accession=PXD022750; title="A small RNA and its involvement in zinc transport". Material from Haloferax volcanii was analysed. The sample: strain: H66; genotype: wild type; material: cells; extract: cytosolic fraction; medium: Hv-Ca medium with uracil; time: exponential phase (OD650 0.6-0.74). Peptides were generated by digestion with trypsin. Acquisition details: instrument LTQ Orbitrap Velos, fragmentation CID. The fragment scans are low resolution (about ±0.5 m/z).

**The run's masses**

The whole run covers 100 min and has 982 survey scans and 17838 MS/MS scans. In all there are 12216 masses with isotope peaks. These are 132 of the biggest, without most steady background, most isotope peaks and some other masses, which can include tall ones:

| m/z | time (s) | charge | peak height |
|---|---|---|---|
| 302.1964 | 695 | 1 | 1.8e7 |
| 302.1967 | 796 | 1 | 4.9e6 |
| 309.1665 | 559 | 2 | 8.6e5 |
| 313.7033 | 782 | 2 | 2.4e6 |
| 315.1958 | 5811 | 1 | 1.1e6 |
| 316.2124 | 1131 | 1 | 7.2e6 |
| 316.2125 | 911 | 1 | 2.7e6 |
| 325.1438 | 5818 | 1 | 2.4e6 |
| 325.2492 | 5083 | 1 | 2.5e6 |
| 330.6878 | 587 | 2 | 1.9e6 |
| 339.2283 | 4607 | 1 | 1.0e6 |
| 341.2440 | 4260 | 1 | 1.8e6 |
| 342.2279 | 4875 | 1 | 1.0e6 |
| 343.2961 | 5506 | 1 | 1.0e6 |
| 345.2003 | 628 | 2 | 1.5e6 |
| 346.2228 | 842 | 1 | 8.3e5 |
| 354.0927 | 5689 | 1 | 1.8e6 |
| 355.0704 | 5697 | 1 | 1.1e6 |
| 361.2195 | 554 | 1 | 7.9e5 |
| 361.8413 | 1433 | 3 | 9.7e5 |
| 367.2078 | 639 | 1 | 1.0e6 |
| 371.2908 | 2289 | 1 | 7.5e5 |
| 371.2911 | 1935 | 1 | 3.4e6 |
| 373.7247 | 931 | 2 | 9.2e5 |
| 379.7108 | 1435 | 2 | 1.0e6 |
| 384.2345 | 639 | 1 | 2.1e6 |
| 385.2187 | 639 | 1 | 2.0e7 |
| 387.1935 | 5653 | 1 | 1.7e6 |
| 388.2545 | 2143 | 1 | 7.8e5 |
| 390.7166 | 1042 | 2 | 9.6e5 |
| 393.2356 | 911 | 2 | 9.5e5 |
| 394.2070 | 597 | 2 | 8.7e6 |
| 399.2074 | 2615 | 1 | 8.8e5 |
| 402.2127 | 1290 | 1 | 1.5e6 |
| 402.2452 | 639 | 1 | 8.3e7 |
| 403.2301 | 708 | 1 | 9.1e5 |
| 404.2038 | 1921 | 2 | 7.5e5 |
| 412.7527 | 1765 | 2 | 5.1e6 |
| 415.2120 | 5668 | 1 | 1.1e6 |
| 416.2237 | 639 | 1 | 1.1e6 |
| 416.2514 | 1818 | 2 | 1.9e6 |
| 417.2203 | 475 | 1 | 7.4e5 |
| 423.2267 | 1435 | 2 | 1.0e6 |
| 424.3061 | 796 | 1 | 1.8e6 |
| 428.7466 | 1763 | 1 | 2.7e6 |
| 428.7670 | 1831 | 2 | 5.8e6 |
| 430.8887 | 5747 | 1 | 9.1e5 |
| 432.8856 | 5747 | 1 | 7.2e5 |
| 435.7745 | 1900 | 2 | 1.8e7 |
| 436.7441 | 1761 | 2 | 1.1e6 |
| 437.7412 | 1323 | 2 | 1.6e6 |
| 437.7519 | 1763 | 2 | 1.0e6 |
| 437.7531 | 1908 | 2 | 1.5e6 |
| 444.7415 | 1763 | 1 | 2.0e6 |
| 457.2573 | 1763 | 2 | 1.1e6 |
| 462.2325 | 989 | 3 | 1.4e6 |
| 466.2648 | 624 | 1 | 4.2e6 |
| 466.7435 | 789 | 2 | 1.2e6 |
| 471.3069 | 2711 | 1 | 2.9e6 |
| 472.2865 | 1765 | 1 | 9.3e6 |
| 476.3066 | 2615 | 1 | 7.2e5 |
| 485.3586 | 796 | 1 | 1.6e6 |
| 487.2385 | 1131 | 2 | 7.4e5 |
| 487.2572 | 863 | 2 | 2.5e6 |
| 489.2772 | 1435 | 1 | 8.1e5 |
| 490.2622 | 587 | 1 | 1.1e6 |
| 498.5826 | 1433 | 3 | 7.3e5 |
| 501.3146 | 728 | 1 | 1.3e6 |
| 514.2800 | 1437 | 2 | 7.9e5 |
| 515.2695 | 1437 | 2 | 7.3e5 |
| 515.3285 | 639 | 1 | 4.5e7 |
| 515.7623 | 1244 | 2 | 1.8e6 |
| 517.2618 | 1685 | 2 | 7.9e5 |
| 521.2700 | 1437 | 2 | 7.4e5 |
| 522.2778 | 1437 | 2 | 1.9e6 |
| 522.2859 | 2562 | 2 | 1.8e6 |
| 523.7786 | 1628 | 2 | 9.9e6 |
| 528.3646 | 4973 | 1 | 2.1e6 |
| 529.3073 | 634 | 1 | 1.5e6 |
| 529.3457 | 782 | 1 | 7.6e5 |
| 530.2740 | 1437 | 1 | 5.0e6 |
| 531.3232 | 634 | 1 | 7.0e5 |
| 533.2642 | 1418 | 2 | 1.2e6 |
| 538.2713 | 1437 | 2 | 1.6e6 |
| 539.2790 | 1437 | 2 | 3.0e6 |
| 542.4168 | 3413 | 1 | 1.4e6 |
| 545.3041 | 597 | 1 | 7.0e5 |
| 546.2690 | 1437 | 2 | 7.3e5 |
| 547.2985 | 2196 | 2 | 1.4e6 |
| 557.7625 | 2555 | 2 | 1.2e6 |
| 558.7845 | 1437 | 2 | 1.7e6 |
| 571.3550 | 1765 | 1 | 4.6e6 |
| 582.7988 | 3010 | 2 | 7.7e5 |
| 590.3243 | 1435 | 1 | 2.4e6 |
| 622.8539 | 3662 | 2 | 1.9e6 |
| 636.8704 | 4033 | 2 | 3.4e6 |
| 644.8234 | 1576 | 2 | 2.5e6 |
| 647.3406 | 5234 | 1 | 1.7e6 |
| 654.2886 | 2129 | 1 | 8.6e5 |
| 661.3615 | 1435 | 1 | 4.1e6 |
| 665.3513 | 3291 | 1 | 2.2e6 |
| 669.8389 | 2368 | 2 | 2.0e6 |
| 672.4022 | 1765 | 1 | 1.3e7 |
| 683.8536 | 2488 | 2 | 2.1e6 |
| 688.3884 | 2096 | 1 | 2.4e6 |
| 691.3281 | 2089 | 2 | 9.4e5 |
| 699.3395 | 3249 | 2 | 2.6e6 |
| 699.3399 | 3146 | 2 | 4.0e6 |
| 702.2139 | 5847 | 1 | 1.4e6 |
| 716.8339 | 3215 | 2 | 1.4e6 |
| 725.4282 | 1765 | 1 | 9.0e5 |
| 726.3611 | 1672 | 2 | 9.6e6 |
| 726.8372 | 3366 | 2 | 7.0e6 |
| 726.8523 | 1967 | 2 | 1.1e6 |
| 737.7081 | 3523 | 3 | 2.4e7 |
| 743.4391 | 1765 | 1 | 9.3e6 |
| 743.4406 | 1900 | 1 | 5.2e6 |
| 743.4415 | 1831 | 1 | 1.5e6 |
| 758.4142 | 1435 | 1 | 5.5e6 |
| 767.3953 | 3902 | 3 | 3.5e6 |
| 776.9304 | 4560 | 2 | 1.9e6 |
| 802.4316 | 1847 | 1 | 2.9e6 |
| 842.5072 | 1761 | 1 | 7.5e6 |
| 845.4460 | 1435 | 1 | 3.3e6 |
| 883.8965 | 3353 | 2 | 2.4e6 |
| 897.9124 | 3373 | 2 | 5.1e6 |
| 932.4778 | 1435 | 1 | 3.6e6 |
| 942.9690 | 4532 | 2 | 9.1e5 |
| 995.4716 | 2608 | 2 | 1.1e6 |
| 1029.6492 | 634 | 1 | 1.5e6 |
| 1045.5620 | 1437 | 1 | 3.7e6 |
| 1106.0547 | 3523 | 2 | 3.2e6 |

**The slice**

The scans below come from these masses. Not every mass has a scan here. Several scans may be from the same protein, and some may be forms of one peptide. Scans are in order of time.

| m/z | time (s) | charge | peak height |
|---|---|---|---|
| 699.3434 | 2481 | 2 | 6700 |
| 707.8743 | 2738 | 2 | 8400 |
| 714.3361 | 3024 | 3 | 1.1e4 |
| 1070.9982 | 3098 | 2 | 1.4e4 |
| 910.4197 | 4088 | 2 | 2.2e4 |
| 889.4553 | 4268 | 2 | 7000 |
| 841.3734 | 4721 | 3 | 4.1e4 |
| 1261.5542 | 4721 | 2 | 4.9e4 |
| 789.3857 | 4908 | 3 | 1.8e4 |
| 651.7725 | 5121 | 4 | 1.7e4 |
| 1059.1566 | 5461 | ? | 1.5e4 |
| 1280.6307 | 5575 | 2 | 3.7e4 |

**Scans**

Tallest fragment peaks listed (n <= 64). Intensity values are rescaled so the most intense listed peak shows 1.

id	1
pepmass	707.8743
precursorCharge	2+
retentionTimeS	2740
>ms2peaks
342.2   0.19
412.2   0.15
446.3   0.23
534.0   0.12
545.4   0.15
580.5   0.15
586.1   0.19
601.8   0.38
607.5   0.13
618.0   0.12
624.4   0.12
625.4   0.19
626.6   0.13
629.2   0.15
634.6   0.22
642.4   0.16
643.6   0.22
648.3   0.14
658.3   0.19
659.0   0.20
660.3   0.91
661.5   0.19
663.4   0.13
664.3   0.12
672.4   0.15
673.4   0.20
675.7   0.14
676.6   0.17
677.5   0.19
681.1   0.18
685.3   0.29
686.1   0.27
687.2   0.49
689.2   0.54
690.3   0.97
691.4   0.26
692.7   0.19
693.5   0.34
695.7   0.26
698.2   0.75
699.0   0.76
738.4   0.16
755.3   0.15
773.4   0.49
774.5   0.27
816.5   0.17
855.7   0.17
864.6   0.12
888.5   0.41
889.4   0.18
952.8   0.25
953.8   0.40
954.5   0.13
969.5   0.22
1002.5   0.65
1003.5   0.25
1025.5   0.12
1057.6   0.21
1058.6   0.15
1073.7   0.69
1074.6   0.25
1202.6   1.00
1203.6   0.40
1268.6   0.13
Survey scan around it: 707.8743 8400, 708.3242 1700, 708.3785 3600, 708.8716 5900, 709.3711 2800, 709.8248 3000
Assigned peaks:
- 446.3: y4+
- 545.4: y5+
- 660.3: y6+
- 773.4: y7+
- 888.5: y8+
- 1002.5: y9+
- 1073.7: y10+
- 1202.6: y11+
- 601.8: y11++
- 658.3: y12++
- 342.2: b3+
- 642.4: b6+
- 969.5: b9+
- 1268.6: b12+
- 624.4: b6-H2O+
- 625.4: b6-NH3+
- 738.4: b7-NH3+
- 699.0: prec-H2O++
- 661.5: y6+ iso1
- 774.5: y7+ iso1
- 889.4: y8+ iso1
- 1003.5: y9+ iso1
- 1074.6: y10+ iso1
- 1203.6: y11+ iso1
Best hit: VLEANDIDVEAVK - 99%

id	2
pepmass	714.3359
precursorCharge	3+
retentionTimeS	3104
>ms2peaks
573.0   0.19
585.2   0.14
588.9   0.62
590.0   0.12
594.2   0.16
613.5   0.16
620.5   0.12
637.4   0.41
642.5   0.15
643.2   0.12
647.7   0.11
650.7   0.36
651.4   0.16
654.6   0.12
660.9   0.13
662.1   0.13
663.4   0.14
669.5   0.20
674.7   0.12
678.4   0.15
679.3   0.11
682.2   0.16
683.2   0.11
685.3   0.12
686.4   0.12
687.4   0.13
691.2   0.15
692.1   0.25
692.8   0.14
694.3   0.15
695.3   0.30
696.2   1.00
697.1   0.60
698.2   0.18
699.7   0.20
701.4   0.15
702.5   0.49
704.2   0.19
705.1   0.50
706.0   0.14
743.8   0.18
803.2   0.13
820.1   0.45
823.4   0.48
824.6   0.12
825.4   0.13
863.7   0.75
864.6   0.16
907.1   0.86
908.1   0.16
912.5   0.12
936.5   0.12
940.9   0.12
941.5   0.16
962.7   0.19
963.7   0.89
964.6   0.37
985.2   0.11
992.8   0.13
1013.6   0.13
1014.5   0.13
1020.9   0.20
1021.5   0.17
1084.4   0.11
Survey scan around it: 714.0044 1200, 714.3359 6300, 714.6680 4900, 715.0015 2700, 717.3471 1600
Assigned peaks:
- 637.4: y5+
- 823.4: y7+
- 936.5: y8+
- 907.1: y16++
- 803.2: b8+
- 940.9: b18++
- 824.6: y7+ iso1
Best hit: GVTADDDEAETTLSVYNVNK - 90%

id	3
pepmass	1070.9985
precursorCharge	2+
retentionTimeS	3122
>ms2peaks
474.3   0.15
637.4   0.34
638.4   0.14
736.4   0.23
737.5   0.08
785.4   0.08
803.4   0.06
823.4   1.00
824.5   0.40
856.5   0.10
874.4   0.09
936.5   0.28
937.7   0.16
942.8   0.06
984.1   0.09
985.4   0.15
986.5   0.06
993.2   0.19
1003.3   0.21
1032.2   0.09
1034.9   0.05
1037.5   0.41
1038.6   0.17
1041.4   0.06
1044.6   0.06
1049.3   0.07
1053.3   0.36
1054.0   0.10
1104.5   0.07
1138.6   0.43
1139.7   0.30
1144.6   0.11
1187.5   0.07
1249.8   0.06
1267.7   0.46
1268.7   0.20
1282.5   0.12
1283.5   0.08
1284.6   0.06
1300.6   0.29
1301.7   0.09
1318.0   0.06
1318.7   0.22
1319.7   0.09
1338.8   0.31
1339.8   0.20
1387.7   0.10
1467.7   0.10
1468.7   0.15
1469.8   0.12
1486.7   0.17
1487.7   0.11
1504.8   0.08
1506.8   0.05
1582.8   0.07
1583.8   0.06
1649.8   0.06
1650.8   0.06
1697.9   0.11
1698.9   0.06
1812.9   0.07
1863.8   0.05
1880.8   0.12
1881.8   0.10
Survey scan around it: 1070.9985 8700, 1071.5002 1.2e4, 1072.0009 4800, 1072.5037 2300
The same neutral mass as scan 2, in a different charge state and at about the same time. Shared peaks include that scan's b8+, y5+, y7+ and y8+.
Assigned peaks:
- 474.3: y4+
- 637.4: y5+
- 736.4: y6+
- 823.4: y7+
- 936.5: y8+
- 1037.5: y9+
- 1138.6: y10+
- 1267.7: y11+
- 1338.8: y12+
- 1467.7: y13+
- 1582.8: y14+
- 1697.9: y15+
- 1812.9: y16+
- 993.2: y18++
- 803.4: b8+
- 874.4: b9+
- 1003.3: b10+
- 1104.5: b11+
- 1318.7: b13+
- 1504.8: b15+
- 1880.8: b18+
- 1249.8: y11-H2O+
- 984.1: y18-H2O++
- 785.4: b8-H2O+
- 985.4: b10-H2O+
- 1187.5: b12-H2O+
- 1300.6: b13-H2O+
- 1387.7: b14-H2O+
- 1486.7: b15-H2O+
- 1649.8: b16-H2O+
- 1863.8: b18-NH3+
- 638.4: y5+ iso1
- 737.5: y6+ iso1
- 824.5: y7+ iso1
- 937.7: y8+ iso1
- 986.5: b10-H2O+ iso1
- 1038.6: y9+ iso1
- 1139.7: y10+ iso1
- 1268.7: y11+ iso1
- 1301.7: b13-H2O+ iso1
- 1319.7: b13+ iso1
- 1339.8: y12+ iso1
- 1487.7: b15-H2O+ iso1
- 1583.8: y14+ iso1
- 1698.9: y15+ iso1
- 1881.8: b18+ iso1
Best hit: GVTADDDEAETTLSVYNVNK - 99%

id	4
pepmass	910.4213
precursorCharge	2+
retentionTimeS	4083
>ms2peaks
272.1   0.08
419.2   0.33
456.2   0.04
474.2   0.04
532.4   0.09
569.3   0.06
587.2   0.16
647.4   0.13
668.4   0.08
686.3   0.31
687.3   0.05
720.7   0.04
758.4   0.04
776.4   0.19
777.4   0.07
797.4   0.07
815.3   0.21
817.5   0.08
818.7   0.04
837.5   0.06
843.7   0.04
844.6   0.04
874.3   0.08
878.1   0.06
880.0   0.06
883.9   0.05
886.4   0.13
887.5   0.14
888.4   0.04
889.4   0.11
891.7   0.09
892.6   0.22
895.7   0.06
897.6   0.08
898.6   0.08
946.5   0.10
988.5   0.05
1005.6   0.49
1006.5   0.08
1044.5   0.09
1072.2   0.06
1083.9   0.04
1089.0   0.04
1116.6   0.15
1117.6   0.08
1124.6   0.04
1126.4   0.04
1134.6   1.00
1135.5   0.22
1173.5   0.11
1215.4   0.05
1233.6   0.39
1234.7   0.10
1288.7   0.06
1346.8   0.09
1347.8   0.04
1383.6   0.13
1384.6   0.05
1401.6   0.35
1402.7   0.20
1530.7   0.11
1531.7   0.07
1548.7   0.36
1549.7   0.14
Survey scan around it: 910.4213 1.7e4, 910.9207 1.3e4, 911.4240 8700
Assigned peaks:
- 272.1: y2+
- 419.2: y3+
- 532.4: y4+
- 647.4: y5+
- 776.4: y6+
- 1005.6: y8+
- 1134.6: y9+
- 1233.6: y10+
- 1346.8: y11+
- 817.5: y14++
- 474.2: b5+
- 587.2: b6+
- 686.3: b7+
- 815.3: b8+
- 1044.5: b10+
- 1173.5: b11+
- 1288.7: b12+
- 1401.6: b13+
- 1548.7: b14+
- 758.4: y6-H2O+
- 886.4: y7-H2O+
- 887.5: y7-NH3+
- 988.5: y8-NH3+
- 1116.6: y9-H2O+
- 456.2: b5-H2O+
- 569.3: b6-H2O+
- 668.4: b7-H2O+
- 797.4: b8-H2O+
- 1383.6: b13-H2O+
- 1530.7: b14-H2O+
- 687.3: b7+ iso1
- 777.4: y6+ iso1
- 1006.5: y8+ iso1
- 1135.5: y9+ iso1
- 1234.7: y10+ iso1
- 1347.8: y11+ iso1
- 1402.7: b13+ iso1
- 1549.7: b14+ iso1
Best hit: DADGDLVETQEDLFPR - 99%

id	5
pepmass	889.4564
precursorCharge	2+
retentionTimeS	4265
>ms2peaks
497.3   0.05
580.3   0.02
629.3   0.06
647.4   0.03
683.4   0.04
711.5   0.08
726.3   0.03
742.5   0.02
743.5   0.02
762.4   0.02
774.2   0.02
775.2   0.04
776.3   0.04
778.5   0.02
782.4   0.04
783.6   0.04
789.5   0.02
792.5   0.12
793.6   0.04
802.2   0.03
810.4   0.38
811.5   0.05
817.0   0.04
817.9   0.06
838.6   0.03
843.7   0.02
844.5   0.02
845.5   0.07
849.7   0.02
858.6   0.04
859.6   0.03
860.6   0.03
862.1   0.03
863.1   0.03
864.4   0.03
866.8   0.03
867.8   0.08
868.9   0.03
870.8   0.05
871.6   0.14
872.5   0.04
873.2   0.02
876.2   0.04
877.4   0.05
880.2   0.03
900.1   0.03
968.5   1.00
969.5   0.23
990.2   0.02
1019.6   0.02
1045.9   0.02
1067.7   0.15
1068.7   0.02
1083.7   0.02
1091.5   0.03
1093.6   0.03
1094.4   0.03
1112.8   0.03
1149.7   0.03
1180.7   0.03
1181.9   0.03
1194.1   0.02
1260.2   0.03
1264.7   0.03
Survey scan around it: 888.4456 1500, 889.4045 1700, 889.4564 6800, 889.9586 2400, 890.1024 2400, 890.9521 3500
Assigned peaks:
- 629.3: y5+
- 742.5: y6+
- 871.6: y7+
- 968.5: y8+
- 1067.7: y9+
- 1180.7: y10+
- 497.3: b4+
- 711.5: b6+
- 810.4: b7+
- 1149.7: b10+
- 580.3: b5-H2O+
- 792.5: b7-H2O+
- 683.4: a6+
- 793.6: b7-H2O+ iso1
- 811.5: b7+ iso1
- 872.5: y7+ iso1
- 969.5: y8+ iso1
- 1068.7: y9+ iso1
- 1181.9: y10+ iso1
Best hit: FAYDTLVPELPEEVR - 99%

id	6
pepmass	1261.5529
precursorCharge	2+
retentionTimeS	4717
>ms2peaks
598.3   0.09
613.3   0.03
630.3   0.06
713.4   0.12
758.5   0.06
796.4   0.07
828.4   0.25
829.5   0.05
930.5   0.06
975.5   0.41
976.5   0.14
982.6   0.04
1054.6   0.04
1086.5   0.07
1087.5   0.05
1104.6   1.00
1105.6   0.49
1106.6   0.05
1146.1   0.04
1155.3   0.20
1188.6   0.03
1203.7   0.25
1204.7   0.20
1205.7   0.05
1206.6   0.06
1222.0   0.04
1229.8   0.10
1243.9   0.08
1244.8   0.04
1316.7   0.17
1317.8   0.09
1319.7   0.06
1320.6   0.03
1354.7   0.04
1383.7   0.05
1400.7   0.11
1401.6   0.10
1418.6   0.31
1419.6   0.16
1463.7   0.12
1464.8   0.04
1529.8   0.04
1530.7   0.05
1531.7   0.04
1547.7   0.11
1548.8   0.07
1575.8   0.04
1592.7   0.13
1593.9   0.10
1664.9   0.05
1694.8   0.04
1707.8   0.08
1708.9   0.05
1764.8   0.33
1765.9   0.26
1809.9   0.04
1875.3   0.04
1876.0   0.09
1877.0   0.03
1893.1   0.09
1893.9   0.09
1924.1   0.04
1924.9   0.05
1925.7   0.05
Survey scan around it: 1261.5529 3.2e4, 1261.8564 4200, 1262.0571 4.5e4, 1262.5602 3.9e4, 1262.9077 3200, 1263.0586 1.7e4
Assigned peaks:
- 598.3: y4+
- 713.4: y5+
- 828.4: y6+
- 975.5: y7+
- 1104.6: y8+
- 1203.7: y9+
- 1316.7: y10+
- 1463.7: y11+
- 1592.7: y12+
- 1707.8: y13+
- 1764.8: y14+
- 1893.1: y15+
- 1155.3: y19++
- 630.3: b6+
- 930.5: b9+
- 1206.6: b11+
- 1319.7: b12+
- 1418.6: b13+
- 1547.7: b14+
- 1694.8: b15+
- 1809.9: b16+
- 1924.9: b17+
- 1086.5: y8-H2O+
- 1575.8: y12-NH3+
- 1146.1: y19-H2O++
- 613.3: b6-NH3+
- 1188.6: b11-H2O+
- 1400.7: b13-H2O+
- 1529.8: b14-H2O+
- 1530.7: b14-NH3+
- 829.5: y6+ iso1
- 976.5: y7+ iso1
- 1105.6: y8+ iso1
- 1204.7: y9+ iso1
- 1317.8: y10+ iso1
- 1320.6: b12+ iso1
- 1419.6: b13+ iso1
- 1464.8: y11+ iso1
- 1531.7: b14-NH3+ iso1
- 1548.8: b14+ iso1
- 1593.9: y12+ iso1
- 1708.9: y13+ iso1
- 1765.9: y14+ iso1
- 1925.7: b17+ iso1
Best hit: NVSDDVQGDEM(ox)LVEFDDYFLR - 99%

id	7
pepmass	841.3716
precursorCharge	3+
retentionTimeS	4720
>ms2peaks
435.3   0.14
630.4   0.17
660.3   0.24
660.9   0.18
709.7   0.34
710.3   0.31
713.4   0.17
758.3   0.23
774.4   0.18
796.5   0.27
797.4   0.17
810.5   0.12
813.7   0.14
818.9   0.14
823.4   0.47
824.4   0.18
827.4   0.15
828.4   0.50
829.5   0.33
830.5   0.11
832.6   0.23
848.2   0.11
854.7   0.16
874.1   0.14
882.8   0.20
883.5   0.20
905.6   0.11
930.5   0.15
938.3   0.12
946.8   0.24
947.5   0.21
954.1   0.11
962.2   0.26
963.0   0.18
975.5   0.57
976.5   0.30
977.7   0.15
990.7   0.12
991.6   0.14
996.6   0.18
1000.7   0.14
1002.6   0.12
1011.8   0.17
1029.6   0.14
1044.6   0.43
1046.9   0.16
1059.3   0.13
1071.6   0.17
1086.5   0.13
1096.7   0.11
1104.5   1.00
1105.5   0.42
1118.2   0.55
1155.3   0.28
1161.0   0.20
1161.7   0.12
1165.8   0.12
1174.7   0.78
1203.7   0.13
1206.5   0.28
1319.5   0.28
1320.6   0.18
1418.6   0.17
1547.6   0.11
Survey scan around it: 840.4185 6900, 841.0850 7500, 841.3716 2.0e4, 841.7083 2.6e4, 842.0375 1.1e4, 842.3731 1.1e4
The same neutral mass as scan 6, in a different charge state and at about the same time. Recurring here: that scan's b13+, b14+, y5+, y6+, y7+, y8+, y9+ and y19++.
Assigned peaks:
- 435.3: y3+
- 713.4: y5+
- 828.4: y6+
- 975.5: y7+
- 1104.5: y8+
- 1203.7: y9+
- 854.7: y13++
- 882.8: y14++
- 946.8: y15++
- 996.6: y16++
- 1155.3: y19++
- 630.4: b6+
- 758.3: b7+
- 930.5: b9+
- 1206.5: b11+
- 1319.5: b12+
- 660.3: b12++
- 1418.6: b13+
- 709.7: b13++
- 1547.6: b14+
- 774.4: b14++
- 848.2: b15++
- 905.6: b16++
- 1044.6: b18++
- 1118.2: b19++
- 1174.7: b20++
- 1086.5: y8-H2O+
- 954.1: b17-H2O++
- 829.5: y6+ iso1
- 976.5: y7+ iso1
- 1105.5: y8+ iso1
- 1320.6: b12+ iso1
Best hit: NVSDDVQGDEM(ox)LVEFDDYFLR - 99%

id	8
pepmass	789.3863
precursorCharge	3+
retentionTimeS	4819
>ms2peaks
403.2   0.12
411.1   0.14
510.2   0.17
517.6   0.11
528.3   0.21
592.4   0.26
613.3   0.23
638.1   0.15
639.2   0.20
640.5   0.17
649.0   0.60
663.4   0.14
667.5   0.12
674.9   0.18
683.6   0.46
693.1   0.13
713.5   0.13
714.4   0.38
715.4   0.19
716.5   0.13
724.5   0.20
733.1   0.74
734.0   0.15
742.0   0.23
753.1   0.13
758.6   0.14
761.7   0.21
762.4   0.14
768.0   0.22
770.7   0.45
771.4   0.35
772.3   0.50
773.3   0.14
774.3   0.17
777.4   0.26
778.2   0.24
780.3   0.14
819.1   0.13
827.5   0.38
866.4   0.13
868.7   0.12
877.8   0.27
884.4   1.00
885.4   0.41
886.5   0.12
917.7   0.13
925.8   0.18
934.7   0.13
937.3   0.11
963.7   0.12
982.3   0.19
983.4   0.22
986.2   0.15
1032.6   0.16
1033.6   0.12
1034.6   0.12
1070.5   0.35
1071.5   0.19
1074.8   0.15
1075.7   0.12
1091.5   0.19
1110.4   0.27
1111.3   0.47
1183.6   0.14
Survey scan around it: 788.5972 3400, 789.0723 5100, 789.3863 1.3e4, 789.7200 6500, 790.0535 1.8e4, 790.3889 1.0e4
Assigned peaks:
- 613.3: y5+
- 714.4: y6+
- 827.5: y7+
- 884.4: y8+
- 983.4: y9+
- 1070.5: y10+
- 649.0: b12++
- 742.0: b14++
- 770.7: b15++
- 963.7: b19++
- 866.4: y8-H2O+
- 733.1: b14-H2O++
- 592.4: b11++ or y11++
- 1183.6: b11+ or y11+
- 715.4: y6+ iso1
- 885.4: y8+ iso1
- 1071.5: y10+ iso1
Best hit: NAVEGHLSNFNISVGITDGFM(ox)K - 99%

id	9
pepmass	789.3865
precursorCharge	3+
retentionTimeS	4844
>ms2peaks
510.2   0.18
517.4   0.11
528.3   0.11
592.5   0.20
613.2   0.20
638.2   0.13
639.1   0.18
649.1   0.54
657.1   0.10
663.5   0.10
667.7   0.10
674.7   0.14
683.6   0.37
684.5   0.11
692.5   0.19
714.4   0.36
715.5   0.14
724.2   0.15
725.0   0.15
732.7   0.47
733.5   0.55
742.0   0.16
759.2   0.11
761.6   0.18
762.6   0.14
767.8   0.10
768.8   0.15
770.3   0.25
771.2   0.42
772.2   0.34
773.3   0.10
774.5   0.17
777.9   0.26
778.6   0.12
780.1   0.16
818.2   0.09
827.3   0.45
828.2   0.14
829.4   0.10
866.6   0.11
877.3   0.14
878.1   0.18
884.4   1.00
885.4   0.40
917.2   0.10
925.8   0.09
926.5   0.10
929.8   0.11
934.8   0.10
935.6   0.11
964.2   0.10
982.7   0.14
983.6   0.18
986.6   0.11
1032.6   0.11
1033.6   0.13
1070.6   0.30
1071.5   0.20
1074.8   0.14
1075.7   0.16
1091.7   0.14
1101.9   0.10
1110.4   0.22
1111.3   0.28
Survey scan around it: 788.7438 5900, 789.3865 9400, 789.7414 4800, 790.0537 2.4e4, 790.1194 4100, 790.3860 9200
The same precursor as scan 8 and at about the same time. Shared peaks include that scan's b12++, b14++, y5+, y6+, y8+, y9+ and y10+.
Assigned peaks:
- 613.2: y5+
- 714.4: y6+
- 884.4: y8+
- 983.6: y9+
- 1070.6: y10+
- 780.1: y14++
- 649.1: b12++
- 692.5: b13++
- 742.0: b14++
- 683.6: b13-H2O++
- 592.5: y11++ or b11++
- 827.3: b16++ or y7+
- 715.5: y6+ iso1
- 885.4: y8+ iso1
- 1071.5: y10+ iso1
Best hit: NAVEGHLSNFNISVGITDGFM(ox)K - 90%

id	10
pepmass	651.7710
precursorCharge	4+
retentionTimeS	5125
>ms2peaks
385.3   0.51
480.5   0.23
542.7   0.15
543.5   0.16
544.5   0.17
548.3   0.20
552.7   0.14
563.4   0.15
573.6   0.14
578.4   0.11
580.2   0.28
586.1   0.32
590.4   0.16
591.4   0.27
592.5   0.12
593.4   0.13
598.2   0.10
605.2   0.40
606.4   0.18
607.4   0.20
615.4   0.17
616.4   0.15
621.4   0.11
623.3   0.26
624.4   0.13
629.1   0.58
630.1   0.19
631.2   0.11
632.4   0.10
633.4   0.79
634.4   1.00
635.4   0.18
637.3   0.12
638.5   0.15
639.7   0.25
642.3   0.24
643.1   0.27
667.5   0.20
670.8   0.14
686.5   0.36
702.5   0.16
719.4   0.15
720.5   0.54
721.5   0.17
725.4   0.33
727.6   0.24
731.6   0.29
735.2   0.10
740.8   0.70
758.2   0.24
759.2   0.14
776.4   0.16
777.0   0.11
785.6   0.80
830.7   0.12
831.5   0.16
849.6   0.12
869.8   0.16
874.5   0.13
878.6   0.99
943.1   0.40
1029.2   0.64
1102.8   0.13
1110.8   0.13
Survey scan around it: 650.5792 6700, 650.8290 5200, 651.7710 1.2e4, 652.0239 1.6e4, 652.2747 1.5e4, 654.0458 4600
Assigned peaks:
- 385.3: y3+
- 548.3: y4+
- 605.2: y5+
- 720.5: y6+
- 849.6: y7+
- 633.4: y10++
- 785.6: b13++
- 878.6: b14++
- 586.1: b14+++
- 943.1: b15++
- 629.1: b15+++
- 1029.2: b17++
- 686.5: b17+++
- 740.8: b18+++
- 606.4: y5+ iso1
- 721.5: y6+ iso1
Best hit: EWFEHHTGEDADDWEDGYPIR - 99%

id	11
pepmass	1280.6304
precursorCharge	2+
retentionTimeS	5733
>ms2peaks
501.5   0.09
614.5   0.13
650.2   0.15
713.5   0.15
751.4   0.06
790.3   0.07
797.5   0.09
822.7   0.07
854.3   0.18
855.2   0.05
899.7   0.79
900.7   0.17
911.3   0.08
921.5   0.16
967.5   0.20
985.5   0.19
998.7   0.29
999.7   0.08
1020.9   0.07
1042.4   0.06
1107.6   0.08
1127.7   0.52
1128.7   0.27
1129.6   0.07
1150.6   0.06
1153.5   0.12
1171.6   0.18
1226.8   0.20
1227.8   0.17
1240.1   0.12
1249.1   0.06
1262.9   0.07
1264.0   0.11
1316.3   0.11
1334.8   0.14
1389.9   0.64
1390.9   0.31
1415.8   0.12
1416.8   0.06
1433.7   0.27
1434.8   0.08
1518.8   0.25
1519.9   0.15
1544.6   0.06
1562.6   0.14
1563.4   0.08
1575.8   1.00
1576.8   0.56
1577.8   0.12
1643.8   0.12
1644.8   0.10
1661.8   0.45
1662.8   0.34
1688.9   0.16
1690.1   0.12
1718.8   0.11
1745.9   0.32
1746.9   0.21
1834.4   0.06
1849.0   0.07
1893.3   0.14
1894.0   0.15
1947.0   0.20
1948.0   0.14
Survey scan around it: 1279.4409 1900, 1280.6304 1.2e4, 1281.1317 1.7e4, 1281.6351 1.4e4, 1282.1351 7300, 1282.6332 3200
Assigned peaks:
- 501.5: y5+
- 614.5: y6+
- 713.5: y7+
- 899.7: y9+
- 998.7: y10+
- 1127.7: y11+
- 1226.8: y12+
- 1389.9: y13+
- 1518.8: y14+
- 1575.8: y15+
- 1688.9: y16+
- 1745.9: y17+
- 1893.3: y18+
- 1020.9: y19++
- 985.5: b8+
- 1171.6: b10+
- 1433.7: b12+
- 1562.6: b13+
- 1661.8: b14+
- 1718.8: b15+
- 1947.0: b17+
- 1150.6: y21-H2O++
- 650.2: b5-H2O+
- 797.5: b6-H2O+
- 854.3: b7-H2O+
- 967.5: b8-H2O+
- 1153.5: b10-H2O+
- 1415.8: b12-H2O+
- 1544.6: b13-H2O+
- 1643.8: b14-H2O+
- 855.2: b7-H2O+ iso1
- 900.7: y9+ iso1
- 999.7: y10+ iso1
- 1128.7: y11+ iso1
- 1227.8: y12+ iso1
- 1390.9: y13+ iso1
- 1416.8: b12-H2O+ iso1
- 1434.8: b12+ iso1
- 1519.9: y14+ iso1
- 1576.8: y15+ iso1
- 1644.8: b14-H2O+ iso1
- 1662.8: b14+ iso1
- 1690.1: y16+ iso1
- 1746.9: y17+ iso1
- 1948.0: b17+ iso1
Best hit: EIYDM(ox)FGLGEYVEVGEVLSVPAK - 99%

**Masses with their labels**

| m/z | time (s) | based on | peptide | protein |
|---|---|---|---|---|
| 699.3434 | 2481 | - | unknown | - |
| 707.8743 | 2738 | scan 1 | VLEANDIDVEAVK | Vitamin B12-dependent ribonucleotide reductase (A0A8T5CFG5) |
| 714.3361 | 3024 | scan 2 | GVTADDDEAETTLSVYNVNK | Vitamin B12-dependent ribonucleotide reductase (A0A8T5CFG5) |
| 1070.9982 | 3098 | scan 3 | GVTADDDEAETTLSVYNVNK | Vitamin B12-dependent ribonucleotide reductase (A0A8T5CFG5) |
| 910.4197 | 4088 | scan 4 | DADGDLVETQEDLFPR | Vitamin B12-dependent ribonucleotide reductase (A0A8T5CFG5) |
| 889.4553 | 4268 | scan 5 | FAYDTLVPELPEEVR | Vitamin B12-dependent ribonucleotide reductase (A0A8T5CFG5) |
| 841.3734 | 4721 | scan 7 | NVSDDVQGDEM(ox)LVEFDDYFLR | Vitamin B12-dependent ribonucleotide reductase (A0A8T5CFG5) |
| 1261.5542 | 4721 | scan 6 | NVSDDVQGDEM(ox)LVEFDDYFLR | Vitamin B12-dependent ribonucleotide reductase (A0A8T5CFG5) |
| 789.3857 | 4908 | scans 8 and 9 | NAVEGHLSNFNISVGITDGFM(ox)K | Vitamin B12-dependent ribonucleotide reductase (A0A8T5CFG5) |
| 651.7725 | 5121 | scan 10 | EWFEHHTGEDADDWEDGYPIR | Vitamin B12-dependent ribonucleotide reductase (A0A8T5CFG5) |
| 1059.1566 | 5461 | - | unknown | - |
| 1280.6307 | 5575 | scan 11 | EIYDM(ox)FGLGEYVEVGEVLSVPAK | Vitamin B12-dependent ribonucleotide reductase (A0A8T5CFG5) |

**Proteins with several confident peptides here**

- Scans 1, 2, 3, 4, 5, 6, 7, 8, 9, 10 and 11: 8 peptides of Vitamin B12-dependent ribonucleotide reductase (JK351_13515, A0A8T5CFG5). These scans cover residues 44-59, 105-139, 319-340, 367-389, 598-618 and 652-685 of its 1033 residues.